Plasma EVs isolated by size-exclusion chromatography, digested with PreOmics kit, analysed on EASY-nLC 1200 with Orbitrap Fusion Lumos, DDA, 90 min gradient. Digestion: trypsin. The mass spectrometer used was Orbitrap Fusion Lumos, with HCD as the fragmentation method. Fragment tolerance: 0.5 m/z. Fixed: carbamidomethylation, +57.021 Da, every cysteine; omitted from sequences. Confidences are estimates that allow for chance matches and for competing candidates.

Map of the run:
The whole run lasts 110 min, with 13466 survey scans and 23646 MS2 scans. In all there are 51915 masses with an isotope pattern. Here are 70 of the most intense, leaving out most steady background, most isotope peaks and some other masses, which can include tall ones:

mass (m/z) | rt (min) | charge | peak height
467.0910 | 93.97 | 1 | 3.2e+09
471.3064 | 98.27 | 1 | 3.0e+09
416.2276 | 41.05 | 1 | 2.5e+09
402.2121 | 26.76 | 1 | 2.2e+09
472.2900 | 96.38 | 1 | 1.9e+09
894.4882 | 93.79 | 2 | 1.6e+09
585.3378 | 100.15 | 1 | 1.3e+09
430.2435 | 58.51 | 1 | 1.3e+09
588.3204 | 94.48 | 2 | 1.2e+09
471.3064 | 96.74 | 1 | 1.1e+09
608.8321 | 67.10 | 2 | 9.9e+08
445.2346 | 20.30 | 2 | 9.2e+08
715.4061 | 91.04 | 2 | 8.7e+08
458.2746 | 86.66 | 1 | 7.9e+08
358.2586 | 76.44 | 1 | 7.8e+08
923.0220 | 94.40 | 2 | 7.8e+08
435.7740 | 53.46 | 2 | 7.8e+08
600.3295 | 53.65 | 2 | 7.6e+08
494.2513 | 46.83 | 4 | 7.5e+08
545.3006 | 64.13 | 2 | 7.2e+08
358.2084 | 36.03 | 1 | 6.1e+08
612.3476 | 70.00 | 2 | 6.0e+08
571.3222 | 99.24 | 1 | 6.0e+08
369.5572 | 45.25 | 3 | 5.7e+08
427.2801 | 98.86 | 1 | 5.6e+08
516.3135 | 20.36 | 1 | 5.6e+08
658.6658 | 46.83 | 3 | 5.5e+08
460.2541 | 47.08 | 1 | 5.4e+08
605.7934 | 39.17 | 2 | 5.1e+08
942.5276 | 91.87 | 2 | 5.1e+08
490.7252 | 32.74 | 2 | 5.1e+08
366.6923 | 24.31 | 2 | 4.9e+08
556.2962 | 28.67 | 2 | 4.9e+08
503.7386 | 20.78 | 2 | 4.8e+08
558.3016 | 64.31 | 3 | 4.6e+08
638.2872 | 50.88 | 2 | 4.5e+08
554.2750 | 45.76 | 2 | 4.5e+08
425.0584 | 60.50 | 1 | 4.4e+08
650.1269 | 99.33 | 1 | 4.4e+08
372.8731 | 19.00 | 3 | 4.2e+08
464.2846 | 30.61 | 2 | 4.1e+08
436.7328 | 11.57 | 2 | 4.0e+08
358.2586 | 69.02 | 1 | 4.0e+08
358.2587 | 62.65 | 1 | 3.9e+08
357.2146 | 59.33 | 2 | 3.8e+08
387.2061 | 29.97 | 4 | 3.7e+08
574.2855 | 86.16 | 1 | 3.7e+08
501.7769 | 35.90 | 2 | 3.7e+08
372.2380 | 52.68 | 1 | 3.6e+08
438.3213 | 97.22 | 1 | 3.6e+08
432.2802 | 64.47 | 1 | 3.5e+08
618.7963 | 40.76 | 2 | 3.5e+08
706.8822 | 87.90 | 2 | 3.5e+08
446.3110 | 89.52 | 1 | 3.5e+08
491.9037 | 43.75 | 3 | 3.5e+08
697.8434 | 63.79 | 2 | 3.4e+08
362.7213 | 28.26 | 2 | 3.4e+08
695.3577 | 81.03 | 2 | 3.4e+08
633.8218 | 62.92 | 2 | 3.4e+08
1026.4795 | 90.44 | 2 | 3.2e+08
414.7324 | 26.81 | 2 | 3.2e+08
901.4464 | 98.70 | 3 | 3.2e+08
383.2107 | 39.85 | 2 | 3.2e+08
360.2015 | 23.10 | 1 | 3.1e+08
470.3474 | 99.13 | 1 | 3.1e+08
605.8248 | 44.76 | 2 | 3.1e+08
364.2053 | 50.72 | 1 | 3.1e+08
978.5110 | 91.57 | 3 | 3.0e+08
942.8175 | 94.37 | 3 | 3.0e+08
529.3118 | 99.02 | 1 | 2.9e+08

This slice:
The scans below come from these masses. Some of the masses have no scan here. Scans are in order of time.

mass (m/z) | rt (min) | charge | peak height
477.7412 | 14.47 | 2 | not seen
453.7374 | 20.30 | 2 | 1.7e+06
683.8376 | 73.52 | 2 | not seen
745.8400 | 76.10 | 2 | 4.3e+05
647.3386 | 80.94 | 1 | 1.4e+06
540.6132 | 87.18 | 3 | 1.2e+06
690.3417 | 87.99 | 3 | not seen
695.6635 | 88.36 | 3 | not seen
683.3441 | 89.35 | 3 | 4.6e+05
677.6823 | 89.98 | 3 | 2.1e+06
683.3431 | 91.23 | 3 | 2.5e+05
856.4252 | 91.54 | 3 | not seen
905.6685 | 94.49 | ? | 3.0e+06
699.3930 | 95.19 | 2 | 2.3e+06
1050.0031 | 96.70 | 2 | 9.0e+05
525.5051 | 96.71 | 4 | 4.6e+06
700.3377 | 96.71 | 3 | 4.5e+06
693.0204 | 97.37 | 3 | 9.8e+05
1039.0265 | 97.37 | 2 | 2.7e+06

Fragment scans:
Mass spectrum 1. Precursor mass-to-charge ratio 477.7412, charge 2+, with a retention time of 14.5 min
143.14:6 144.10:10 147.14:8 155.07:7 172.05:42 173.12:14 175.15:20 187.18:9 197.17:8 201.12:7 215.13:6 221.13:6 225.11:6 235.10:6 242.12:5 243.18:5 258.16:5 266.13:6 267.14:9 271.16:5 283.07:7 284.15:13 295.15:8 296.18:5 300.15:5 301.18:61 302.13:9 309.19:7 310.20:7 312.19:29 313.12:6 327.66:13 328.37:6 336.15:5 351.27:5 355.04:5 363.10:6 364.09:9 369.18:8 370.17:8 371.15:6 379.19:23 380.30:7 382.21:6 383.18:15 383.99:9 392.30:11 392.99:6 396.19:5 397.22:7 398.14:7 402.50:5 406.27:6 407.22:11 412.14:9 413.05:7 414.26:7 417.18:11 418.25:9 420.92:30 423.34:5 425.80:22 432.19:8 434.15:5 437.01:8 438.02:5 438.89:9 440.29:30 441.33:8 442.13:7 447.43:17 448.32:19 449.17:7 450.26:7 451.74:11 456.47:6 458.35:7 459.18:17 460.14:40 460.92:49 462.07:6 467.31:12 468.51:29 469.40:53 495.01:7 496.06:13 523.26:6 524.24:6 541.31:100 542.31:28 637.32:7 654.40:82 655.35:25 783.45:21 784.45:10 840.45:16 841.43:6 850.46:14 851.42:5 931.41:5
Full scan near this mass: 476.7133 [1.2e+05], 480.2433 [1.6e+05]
Peptide matches: {"NGEITQHR": 0.99}
Explained peaks: a2 at 144.10; b2-NH3 at 155.07; b2 at 172.05; y1 at 175.15; b3-H2O at 283.07; b3-NH3 at 284.15; y2-NH3 at 295.15; b3 at 301.18; y2 at 312.19; y6^2+ at 392.30; b4-H2O at 396.19; b4-NH3 at 397.22; b4 at 414.26; y7^2+ at 420.92; y3 at 440.29; y3 13C at 441.33; y4-H2O at 523.26; y4 at 541.31; y4 13C at 542.31; y5-NH3 at 637.32; y5 at 654.40; y5 13C at 655.35; y6 at 783.45; y6 13C at 784.45; y7 at 840.45; y7 13C at 841.43

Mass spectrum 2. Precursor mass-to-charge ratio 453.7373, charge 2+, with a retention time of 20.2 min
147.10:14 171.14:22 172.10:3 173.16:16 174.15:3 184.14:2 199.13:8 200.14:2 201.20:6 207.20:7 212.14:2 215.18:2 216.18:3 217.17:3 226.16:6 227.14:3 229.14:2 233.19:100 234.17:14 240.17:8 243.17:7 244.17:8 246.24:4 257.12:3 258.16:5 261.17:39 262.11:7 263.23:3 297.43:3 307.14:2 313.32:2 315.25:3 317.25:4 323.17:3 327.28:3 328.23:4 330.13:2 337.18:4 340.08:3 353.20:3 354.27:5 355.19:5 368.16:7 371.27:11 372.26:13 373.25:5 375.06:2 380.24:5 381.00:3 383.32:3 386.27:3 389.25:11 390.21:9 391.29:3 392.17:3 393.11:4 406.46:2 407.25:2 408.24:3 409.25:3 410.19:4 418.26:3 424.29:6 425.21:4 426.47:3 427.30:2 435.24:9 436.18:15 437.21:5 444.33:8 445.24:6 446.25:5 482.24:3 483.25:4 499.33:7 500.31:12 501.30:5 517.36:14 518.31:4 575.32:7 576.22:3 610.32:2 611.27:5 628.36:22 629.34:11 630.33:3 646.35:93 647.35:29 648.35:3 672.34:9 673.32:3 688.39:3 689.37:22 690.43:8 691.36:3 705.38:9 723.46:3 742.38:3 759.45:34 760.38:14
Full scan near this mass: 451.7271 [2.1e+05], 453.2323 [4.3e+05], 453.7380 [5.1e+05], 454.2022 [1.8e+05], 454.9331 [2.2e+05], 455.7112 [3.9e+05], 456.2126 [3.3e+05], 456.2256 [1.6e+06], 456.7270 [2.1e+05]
Peptide matches: {"FLEQQNK": 0.90}
Explained peaks: y1 at 147.10; a2 at 233.19; y2 or b2 at 261.17; y3-H2O at 371.27; b3-H2O or y3-NH3 at 372.26; y3 at 389.25; b3 at 390.21; b3 13C at 391.29; b4-H2O or y4-NH3 at 500.31; y4 at 517.36; b5-H2O or y5-H2O at 628.36; y5 at 646.35; y5 13C at 647.35; y6 at 759.45

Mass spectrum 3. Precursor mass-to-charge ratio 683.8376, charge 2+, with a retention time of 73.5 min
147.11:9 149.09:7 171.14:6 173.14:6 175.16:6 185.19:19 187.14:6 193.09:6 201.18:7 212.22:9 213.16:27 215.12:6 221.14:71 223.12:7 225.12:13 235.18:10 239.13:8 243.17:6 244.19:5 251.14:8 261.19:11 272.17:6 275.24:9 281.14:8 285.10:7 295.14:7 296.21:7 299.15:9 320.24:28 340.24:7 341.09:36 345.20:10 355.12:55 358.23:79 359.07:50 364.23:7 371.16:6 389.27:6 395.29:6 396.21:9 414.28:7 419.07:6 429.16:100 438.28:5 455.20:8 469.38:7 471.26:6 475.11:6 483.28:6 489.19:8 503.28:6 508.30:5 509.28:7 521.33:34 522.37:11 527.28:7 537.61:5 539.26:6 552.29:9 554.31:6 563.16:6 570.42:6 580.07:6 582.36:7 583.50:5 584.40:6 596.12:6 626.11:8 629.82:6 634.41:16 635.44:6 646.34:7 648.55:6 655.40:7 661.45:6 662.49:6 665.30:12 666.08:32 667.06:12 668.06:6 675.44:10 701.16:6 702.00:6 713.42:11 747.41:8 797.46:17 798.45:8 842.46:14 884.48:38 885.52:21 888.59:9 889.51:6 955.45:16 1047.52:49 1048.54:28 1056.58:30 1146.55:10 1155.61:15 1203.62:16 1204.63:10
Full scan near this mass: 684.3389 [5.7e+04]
Peptide matches: {"YGVYSYIYPNK": 0.99}
Explained peaks: y1 at 147.11; a2 at 193.09; b2 at 221.14; y2-H2O at 243.17; y2 at 261.19; b3 at 320.24; y3-H2O at 340.24; y3 at 358.23; a4 at 455.20; b4 at 483.28; y4-H2O at 503.28; y4 at 521.33; y4 13C at 522.37; b5-H2O at 552.29; b5 at 570.42; y5 at 634.41; y5 13C at 635.44; y6 at 797.46; y6 13C at 798.45; y7 at 884.48; y7 13C at 885.52; y8 at 1047.52; y8 13C at 1048.54; y9 at 1146.55; y10 at 1203.62; y10 13C at 1204.63

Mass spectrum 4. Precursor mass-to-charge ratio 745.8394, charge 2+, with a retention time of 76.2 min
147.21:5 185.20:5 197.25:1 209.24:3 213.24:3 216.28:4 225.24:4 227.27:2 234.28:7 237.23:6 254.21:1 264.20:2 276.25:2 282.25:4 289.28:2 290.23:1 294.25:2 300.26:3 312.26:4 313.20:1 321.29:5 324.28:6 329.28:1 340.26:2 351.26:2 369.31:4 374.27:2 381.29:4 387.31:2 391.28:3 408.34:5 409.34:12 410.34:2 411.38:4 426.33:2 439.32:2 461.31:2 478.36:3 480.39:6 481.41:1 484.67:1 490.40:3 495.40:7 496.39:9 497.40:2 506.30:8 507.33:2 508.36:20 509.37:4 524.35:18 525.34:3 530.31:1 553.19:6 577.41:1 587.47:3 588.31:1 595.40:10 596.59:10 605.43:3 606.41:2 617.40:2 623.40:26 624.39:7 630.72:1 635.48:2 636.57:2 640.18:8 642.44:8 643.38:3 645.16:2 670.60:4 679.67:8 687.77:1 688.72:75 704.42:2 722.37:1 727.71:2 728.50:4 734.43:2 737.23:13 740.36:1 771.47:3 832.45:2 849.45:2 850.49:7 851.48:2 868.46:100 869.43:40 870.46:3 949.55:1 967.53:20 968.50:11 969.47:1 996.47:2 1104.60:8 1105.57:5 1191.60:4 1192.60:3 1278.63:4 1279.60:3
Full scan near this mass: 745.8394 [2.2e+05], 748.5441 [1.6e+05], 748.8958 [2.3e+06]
Peptide matches: {"DPSSHVPEFSSSSK": 0.99}
Explained peaks: y1 at 147.21; a2 at 185.20; b2 at 213.24; y2-H2O at 216.28; y2 at 234.28; b3-H2O at 282.25; b3 at 300.26; y3 at 321.29; b4-H2O at 369.31; b4 at 387.31; y4-NH3 at 391.28; y4 at 408.34; y5-NH3 at 478.36; y5 at 495.40; a5 at 496.39; b5-H2O at 506.30; b5 at 524.35; b5 13C at 525.34; a6 at 595.40; b6-H2O at 605.43; b6 at 623.40; y12^2+ at 640.18; y6 at 642.44; y6 13C at 643.38; y13^2+ at 688.72; p-H2O^2+ at 737.23; y7 at 771.47; b8 at 849.45; y8-H2O at 850.49; y8 at 868.46; y8 13C at 869.43; y9 at 967.53; y9 13C at 968.50; y10 at 1104.60; y10 13C at 1105.57; y11 at 1191.60; y11 13C at 1192.60; y12 at 1278.63; y12 13C at 1279.60

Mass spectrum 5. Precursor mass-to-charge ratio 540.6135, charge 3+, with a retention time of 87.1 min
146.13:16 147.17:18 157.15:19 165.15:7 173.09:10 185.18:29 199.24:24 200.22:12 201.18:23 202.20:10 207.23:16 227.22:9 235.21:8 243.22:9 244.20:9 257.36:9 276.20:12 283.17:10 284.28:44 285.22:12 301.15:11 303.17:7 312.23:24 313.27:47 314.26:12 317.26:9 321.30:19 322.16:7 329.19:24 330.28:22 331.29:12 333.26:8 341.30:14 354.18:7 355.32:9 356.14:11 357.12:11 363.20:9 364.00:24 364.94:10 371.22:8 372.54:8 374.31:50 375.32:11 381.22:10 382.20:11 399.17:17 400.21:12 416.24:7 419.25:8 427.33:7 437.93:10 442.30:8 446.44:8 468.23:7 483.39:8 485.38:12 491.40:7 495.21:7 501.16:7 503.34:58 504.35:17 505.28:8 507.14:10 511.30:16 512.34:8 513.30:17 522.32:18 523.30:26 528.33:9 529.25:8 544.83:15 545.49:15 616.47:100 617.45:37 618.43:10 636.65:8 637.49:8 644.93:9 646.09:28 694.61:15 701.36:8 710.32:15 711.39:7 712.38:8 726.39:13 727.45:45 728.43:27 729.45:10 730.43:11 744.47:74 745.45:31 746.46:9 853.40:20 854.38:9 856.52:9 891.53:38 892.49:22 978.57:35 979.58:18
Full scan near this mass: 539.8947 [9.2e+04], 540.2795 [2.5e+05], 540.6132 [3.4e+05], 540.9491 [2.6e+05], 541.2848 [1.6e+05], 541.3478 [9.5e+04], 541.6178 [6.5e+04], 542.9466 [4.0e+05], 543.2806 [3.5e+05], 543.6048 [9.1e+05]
Peptide matches: not identified

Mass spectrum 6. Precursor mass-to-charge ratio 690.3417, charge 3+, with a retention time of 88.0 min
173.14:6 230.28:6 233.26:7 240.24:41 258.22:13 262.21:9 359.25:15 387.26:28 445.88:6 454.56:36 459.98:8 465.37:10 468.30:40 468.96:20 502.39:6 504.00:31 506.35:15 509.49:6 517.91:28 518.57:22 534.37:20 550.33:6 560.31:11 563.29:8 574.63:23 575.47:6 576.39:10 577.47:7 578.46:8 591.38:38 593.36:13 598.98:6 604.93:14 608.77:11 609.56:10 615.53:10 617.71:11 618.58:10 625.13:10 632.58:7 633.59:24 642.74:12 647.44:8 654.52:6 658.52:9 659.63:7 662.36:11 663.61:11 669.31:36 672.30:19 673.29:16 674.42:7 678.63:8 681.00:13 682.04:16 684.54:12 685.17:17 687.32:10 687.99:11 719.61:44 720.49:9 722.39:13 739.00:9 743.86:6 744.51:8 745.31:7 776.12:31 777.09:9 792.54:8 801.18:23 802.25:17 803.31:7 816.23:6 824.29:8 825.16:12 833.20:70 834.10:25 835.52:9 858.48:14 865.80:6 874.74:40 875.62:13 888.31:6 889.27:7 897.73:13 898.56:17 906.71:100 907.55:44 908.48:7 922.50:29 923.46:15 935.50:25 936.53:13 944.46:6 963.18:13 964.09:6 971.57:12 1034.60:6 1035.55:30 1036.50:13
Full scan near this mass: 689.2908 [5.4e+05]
Peptide matches: not identified

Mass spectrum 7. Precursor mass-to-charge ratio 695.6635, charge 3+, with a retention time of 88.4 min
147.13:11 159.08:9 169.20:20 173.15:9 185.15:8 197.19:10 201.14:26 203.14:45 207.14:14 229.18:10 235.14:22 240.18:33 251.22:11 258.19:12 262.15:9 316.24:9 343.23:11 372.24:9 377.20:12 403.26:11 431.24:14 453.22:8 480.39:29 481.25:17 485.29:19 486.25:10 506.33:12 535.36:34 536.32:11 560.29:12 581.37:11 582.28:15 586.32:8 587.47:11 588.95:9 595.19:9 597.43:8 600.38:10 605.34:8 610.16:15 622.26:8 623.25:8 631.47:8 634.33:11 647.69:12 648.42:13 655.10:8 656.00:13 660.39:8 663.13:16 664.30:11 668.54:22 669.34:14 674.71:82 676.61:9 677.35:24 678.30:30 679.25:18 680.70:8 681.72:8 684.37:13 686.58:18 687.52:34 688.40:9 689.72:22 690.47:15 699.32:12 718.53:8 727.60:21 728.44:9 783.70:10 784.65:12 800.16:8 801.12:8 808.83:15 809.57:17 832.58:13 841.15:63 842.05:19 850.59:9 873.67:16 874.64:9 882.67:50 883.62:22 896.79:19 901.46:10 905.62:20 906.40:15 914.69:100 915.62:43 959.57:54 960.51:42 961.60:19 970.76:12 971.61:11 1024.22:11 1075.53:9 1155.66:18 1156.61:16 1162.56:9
Peptide matches: unassigned

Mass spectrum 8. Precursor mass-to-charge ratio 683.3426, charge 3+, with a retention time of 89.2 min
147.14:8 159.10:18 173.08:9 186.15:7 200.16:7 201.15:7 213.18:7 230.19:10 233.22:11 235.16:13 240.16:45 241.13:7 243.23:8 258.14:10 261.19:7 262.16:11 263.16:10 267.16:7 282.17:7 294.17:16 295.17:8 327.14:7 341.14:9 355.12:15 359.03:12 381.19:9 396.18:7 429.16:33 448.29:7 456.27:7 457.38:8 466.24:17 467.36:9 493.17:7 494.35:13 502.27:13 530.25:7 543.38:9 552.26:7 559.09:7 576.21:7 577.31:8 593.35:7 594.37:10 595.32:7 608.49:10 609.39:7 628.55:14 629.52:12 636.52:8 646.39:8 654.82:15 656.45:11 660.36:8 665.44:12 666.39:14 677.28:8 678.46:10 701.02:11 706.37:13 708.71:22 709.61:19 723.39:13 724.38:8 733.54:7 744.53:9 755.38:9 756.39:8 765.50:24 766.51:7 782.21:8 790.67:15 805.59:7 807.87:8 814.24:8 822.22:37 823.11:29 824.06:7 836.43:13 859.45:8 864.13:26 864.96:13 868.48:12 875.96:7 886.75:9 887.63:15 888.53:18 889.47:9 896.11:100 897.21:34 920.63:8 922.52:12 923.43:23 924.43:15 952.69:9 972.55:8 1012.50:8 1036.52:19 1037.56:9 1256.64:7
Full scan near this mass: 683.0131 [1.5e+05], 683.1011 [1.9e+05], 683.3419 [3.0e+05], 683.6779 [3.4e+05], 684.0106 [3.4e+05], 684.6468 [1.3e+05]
Peptide matches: {"GSIFNLGSHVLSLEQGN(deam)M(ox)K": 0.95}
Explained peaks: y1 at 147.14; a3 at 230.19; b3-H2O at 240.16; b3 at 258.14; y2 at 294.17; b9^2+ at 457.38; y4 at 466.24; b5-NH3 at 502.27; y5-H2O at 576.21; y5-NH3 at 577.31; y5 at 594.37; y6-NH3 at 706.37; y6 at 723.39; y6 13C at 724.38; y14^2+ at 765.50; y15^2+ at 822.22; y7 at 836.43; y16^2+ at 896.11; y8 at 923.43; y8 13C at 924.43; y17^2+ at 952.69; b10 at 1012.50; y9 at 1036.52; y9 13C at 1037.56

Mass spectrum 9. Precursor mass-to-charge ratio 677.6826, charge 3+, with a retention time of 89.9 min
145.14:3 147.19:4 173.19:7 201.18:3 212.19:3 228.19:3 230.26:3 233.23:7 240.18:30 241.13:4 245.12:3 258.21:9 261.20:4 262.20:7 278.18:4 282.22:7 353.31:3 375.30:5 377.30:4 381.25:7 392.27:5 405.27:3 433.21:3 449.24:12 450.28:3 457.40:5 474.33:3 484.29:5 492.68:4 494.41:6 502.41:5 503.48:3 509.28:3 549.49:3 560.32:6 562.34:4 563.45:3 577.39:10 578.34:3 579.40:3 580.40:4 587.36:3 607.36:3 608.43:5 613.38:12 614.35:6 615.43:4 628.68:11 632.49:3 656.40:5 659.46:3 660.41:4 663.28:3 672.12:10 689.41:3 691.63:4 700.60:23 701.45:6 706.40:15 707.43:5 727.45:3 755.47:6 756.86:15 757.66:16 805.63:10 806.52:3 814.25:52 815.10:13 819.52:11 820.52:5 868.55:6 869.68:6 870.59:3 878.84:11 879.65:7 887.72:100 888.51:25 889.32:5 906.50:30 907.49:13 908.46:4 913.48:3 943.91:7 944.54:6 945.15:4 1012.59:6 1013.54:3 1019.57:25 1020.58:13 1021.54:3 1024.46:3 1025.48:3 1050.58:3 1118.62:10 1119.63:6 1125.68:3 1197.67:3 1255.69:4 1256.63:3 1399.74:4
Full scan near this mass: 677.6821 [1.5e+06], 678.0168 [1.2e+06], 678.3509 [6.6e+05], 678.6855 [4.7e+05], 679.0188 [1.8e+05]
Relative to scan 8, this peptide measures about 16.98 Da lighter. The peaks in common include scan 8's b3, b9^2+, b10 and y1. Moved by the same mass: scan 8's y4 to 449.24, y5 to 577.39, y6 to 706.40, y7 to 819.52, y8 to 906.50.
Peptide matches: {"GSIFNLGSHVLSLEQGNMK": 0.99}
Explained peaks: b2 at 145.14; y1 at 147.19; a3 at 230.26; b3-H2O at 240.18; b3 at 258.21; y2-NH3 at 261.20; y2 at 278.18; y3 at 392.27; b4 at 405.27; y4 at 449.24; y4 13C at 450.28; b9^2+ at 457.40; y5 at 577.39; y5 13C at 578.34; y11^2+ at 628.68; b6 at 632.49; b7 at 689.41; y13^2+ at 700.60; y6 at 706.40; y6 13C at 707.43; y14^2+ at 756.86; y15^2+ at 814.25; y7 at 819.52; y16^2+ at 887.72; y8 at 906.50; y8 13C at 907.49; b9 at 913.48; b10 at 1012.59; b10 13C at 1013.54; y9 at 1019.57; y9 13C at 1020.58; y10 at 1118.62; y10 13C at 1119.63; b11 at 1125.68; y11 at 1255.69; y11 13C at 1256.63; y13 at 1399.74

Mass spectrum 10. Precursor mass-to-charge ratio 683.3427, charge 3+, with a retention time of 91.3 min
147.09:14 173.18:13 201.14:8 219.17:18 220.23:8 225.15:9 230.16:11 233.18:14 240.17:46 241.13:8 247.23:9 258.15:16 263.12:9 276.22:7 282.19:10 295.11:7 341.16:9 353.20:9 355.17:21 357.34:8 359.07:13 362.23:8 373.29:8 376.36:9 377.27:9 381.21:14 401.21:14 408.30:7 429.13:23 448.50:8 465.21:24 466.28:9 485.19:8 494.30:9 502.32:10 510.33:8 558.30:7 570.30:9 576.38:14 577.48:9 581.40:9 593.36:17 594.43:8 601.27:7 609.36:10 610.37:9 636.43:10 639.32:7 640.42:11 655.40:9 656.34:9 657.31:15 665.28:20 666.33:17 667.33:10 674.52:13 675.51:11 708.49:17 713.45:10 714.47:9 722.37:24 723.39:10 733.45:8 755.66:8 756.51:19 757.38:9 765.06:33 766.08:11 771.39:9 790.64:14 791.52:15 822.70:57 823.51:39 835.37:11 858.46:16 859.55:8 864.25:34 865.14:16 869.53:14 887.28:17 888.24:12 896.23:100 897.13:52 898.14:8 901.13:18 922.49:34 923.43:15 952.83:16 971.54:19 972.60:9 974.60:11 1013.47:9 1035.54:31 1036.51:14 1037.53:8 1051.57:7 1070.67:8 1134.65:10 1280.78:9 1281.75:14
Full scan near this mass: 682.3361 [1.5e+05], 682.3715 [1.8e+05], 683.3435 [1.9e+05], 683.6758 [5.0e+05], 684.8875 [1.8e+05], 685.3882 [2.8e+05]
Same precursor as scan 8, but 2 min later. A modification may sit on another residue here, which would move the fragments between the two sites. Shared peaks include scan 8's b3, y1, y14^2+, y15^2+, y16^2+ and y17^2+.
Peptide matches: {"GSIFN(deam)LGSHVLSLEQGNM(ox)K": 0.95}
Explained peaks: y1 at 147.09; a3 at 230.16; y4^2+ at 233.18; b3-H2O at 240.17; b3 at 258.15; y2-H2O at 276.22; y3 at 408.30; y4 at 465.21; y4 13C at 466.28; y5 at 593.36; y5 13C at 594.43; y11^2+ at 636.43; y13^2+ at 708.49; y6 at 722.37; y6 13C at 723.39; y14^2+ at 765.06; y15^2+ at 822.70; y7 at 835.37; y16^2+ at 896.23; y8 at 922.49; y8 13C at 923.43; y17^2+ at 952.83; b10 at 1013.47; y9 at 1035.54; y9 13C at 1036.51; y10 at 1134.65

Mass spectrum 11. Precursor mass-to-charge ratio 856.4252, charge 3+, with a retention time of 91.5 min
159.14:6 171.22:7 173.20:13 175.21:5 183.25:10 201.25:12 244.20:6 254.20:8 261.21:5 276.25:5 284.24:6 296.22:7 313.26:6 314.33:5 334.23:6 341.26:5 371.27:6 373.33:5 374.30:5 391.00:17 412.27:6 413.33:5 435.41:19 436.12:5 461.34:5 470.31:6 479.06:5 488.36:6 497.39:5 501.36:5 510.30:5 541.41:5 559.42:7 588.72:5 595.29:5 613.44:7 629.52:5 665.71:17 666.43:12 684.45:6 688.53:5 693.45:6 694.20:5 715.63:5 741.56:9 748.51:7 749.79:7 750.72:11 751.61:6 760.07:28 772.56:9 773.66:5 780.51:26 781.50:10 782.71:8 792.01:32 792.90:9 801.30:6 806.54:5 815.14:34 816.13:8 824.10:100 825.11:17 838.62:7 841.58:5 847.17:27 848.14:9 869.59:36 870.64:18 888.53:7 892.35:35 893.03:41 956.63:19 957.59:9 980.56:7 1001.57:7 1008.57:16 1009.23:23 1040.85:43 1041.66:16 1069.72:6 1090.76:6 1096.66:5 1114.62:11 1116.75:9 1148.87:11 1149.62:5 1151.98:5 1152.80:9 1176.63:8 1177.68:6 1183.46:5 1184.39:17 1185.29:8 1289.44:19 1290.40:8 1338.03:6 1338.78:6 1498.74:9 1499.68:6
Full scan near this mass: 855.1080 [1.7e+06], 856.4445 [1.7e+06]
Peptide matches: {"VTASEPLETM(ox)GSEGALSPGGVASLLR plus a sodium ion in place of a proton (+21.982 Da), site not determined": 0.30, "VTASEP(ox)LETMGSEGALSPGGVASLLR + a sodium ion in place of a proton (+21.982 Da) (site open)": 0.10, "something unlisted": 0.60}
The doubt is over which residue is modified.
Explained peaks under the best match: a2 at 173.20; y1 at 175.21; b2-H2O at 183.25; b2 at 201.25; a3 at 244.20; b3-H2O at 254.20; b4-H2O at 341.26; y9^2+ at 435.41; y5-H2O at 541.41; y5 at 559.42; y7 at 715.63; y8 at 772.56; y8 13C at 773.66; b16^2+ at 806.54; y9 at 869.59; y9 13C at 870.64; y10 at 956.63; y10 13C at 957.59; y21^2+ or b22^2+ at 1040.85; y11 at 1069.72; y23^2+ at 1148.87; y24^2+ at 1184.39; b15 at 1498.74; b15 13C at 1499.68

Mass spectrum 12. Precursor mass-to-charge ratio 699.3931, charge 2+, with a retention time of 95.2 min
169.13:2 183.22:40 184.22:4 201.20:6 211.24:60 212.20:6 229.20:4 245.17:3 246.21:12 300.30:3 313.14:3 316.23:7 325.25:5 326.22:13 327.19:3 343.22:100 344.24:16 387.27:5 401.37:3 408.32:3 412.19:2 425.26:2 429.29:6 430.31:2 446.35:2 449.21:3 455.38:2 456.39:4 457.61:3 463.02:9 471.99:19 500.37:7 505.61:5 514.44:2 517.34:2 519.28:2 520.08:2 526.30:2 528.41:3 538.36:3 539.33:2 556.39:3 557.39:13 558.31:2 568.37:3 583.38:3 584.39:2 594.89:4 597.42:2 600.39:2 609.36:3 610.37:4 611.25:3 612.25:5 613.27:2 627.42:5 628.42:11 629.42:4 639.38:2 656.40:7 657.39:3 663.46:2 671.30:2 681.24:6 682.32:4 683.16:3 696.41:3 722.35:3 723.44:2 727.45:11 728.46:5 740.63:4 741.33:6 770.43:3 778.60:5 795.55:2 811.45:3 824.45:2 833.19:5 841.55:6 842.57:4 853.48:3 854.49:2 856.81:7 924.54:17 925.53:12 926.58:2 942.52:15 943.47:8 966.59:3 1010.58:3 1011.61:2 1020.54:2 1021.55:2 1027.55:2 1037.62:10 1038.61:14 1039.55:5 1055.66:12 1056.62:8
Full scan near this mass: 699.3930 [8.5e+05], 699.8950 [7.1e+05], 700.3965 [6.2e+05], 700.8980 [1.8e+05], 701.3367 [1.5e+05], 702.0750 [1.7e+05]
Peptide matches: {"APFALQVNTLPLN": 0.99}
Explained peaks: b2 at 169.13; y2-NH3 at 229.20; y2 at 246.21; b3 at 316.23; y3-H2O at 325.25; y3-NH3 at 326.22; y3 at 343.22; b4 at 387.27; y4 at 456.39; b5 at 500.37; y5 at 557.39; y5 13C at 558.31; b6-H2O at 610.37; b6 at 628.42; b6 13C at 629.42; b7 at 727.45; b7 13C at 728.46; y7 at 770.43; b8-NH3 at 824.45; b8 at 841.55; b8 13C at 842.57; b9-H2O at 924.54; b9 at 942.52; b9 13C at 943.47; b10-H2O at 1037.62; b10-NH3 at 1038.61; b10-NH3 13C at 1039.55; b10 at 1055.66; b10 13C at 1056.62

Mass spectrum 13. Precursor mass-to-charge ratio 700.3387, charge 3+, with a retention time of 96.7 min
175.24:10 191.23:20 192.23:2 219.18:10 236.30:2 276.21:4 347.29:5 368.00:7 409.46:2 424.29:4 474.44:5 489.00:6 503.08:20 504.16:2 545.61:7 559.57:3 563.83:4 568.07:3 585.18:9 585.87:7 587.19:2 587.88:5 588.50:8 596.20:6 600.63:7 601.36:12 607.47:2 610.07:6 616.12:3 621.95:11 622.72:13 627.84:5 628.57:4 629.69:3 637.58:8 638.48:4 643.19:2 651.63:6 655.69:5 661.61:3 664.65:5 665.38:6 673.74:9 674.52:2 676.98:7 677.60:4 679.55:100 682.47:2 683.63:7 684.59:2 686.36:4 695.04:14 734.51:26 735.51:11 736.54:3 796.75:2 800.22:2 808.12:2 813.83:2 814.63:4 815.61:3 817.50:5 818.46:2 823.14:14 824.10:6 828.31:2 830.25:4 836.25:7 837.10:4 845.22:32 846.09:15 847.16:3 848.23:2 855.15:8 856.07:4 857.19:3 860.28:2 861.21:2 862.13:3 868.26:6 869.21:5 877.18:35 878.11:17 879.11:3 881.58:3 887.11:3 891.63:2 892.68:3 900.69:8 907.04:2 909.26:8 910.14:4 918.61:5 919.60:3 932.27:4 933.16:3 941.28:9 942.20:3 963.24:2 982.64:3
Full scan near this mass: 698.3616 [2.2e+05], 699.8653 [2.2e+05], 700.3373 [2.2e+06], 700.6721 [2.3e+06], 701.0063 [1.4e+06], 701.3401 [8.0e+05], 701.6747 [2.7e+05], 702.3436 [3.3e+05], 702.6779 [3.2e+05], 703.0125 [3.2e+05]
Peptide matches: {"AFQPFFVELTM(ox)PYSVIR + a calcium ion in place of two protons (+37.947 Da) (site open)": 0.90}
Explained peaks: y1 at 175.24; a2 at 191.23; b2 at 219.18; b3 at 347.29; y4 at 474.44; b8^2+ at 503.08; y5 at 637.58; y5 13C at 638.48; y6 at 734.51; y6 13C at 735.51; y14^2+ at 877.18; y7 at 881.58; y15^2+ at 941.28; y8 at 982.64

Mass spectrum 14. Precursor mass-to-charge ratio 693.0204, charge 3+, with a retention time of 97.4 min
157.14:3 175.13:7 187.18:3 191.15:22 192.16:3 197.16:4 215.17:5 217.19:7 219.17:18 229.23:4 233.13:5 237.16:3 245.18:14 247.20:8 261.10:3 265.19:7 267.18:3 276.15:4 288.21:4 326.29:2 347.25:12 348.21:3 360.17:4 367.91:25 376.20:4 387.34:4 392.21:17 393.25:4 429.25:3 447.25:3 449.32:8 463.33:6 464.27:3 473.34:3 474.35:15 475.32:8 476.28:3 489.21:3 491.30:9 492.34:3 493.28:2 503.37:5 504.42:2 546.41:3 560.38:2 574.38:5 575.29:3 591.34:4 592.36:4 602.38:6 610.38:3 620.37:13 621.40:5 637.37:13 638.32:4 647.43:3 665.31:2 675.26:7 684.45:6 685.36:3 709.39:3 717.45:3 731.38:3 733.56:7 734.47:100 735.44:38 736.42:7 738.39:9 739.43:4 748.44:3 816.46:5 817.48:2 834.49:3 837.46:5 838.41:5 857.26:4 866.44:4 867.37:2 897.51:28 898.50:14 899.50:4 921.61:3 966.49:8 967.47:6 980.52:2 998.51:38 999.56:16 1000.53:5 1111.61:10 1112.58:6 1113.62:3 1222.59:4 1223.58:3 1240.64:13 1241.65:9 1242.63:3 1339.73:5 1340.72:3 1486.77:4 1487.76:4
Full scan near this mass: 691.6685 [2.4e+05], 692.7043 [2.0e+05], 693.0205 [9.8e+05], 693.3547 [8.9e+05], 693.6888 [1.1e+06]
Compared with scan 13, the neutral mass is about 21.95 Da lighter. The peaks in common include scan 13's b2, b3, y1, y4, y5 and y6.
Peptide matches: {"AFQPFFVELTM(diox)PYSVIR": 0.90}
Explained peaks: y1-H2O at 157.14; y1 at 175.13; a2 at 191.15; b2 at 219.17; y2 at 288.21; b3 at 347.25; y6^2+ at 367.91; y3 at 387.34; y7^2+ at 449.32; y4 at 474.35; b5 at 591.34; y5-NH3 at 620.37; y5-NH3 13C at 621.40; y5 at 637.37; y5 13C at 638.32; y6-NH3 at 717.45; y6 at 734.47; y6 13C at 735.44; b6 at 738.39; b6 13C at 739.43; b7 at 837.46; y7 at 897.51; y7 13C at 898.50; b8 at 966.49; b8 13C at 967.47; y8-H2O at 980.52; y8 at 998.51; y8 13C at 999.56; y9 at 1111.61; y9 13C at 1112.58; y10 at 1240.64; y10 13C at 1241.65; y11 at 1339.73; y11 13C at 1340.72; y12 at 1486.77; y12 13C at 1487.76

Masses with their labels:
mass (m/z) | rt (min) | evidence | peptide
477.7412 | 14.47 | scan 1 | NGEITQHR
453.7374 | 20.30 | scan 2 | FLEQQNK
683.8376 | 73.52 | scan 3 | YGVYSYIYPNK
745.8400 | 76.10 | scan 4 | DPSSHVPEFSSSSK
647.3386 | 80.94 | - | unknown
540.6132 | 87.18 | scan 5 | unknown
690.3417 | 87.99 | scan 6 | unknown
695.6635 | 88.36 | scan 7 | unknown
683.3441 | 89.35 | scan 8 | GSIFNLGSHVLSLEQGN(deam)M(ox)K
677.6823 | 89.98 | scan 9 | GSIFNLGSHVLSLEQGNMK
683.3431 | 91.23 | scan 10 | GSIFN(deam)LGSHVLSLEQGNM(ox)K
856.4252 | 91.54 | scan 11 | VTASEPLETM(ox)GSEGALSPGGVASLLR plus a sodium ion in place of a proton (+21.982 Da), site not determined (only a guess)
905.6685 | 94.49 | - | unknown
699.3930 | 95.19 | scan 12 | APFALQVNTLPLN
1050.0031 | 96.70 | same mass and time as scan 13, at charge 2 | AFQPFFVELTM(ox)PYSVIR plus a calcium ion in place of two protons (+37.947 Da), site not determined
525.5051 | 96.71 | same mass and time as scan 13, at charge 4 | AFQPFFVELTM(ox)PYSVIR with a calcium ion in place of two protons (+37.947 Da) (unlocalised)
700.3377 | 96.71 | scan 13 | AFQPFFVELTM(ox)PYSVIR plus a calcium ion in place of two protons (+37.947 Da), site not determined
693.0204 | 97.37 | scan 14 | AFQPFFVELTM(diox)PYSVIR
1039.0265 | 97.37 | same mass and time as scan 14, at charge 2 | AFQPFFVELTM(diox)PYSVIR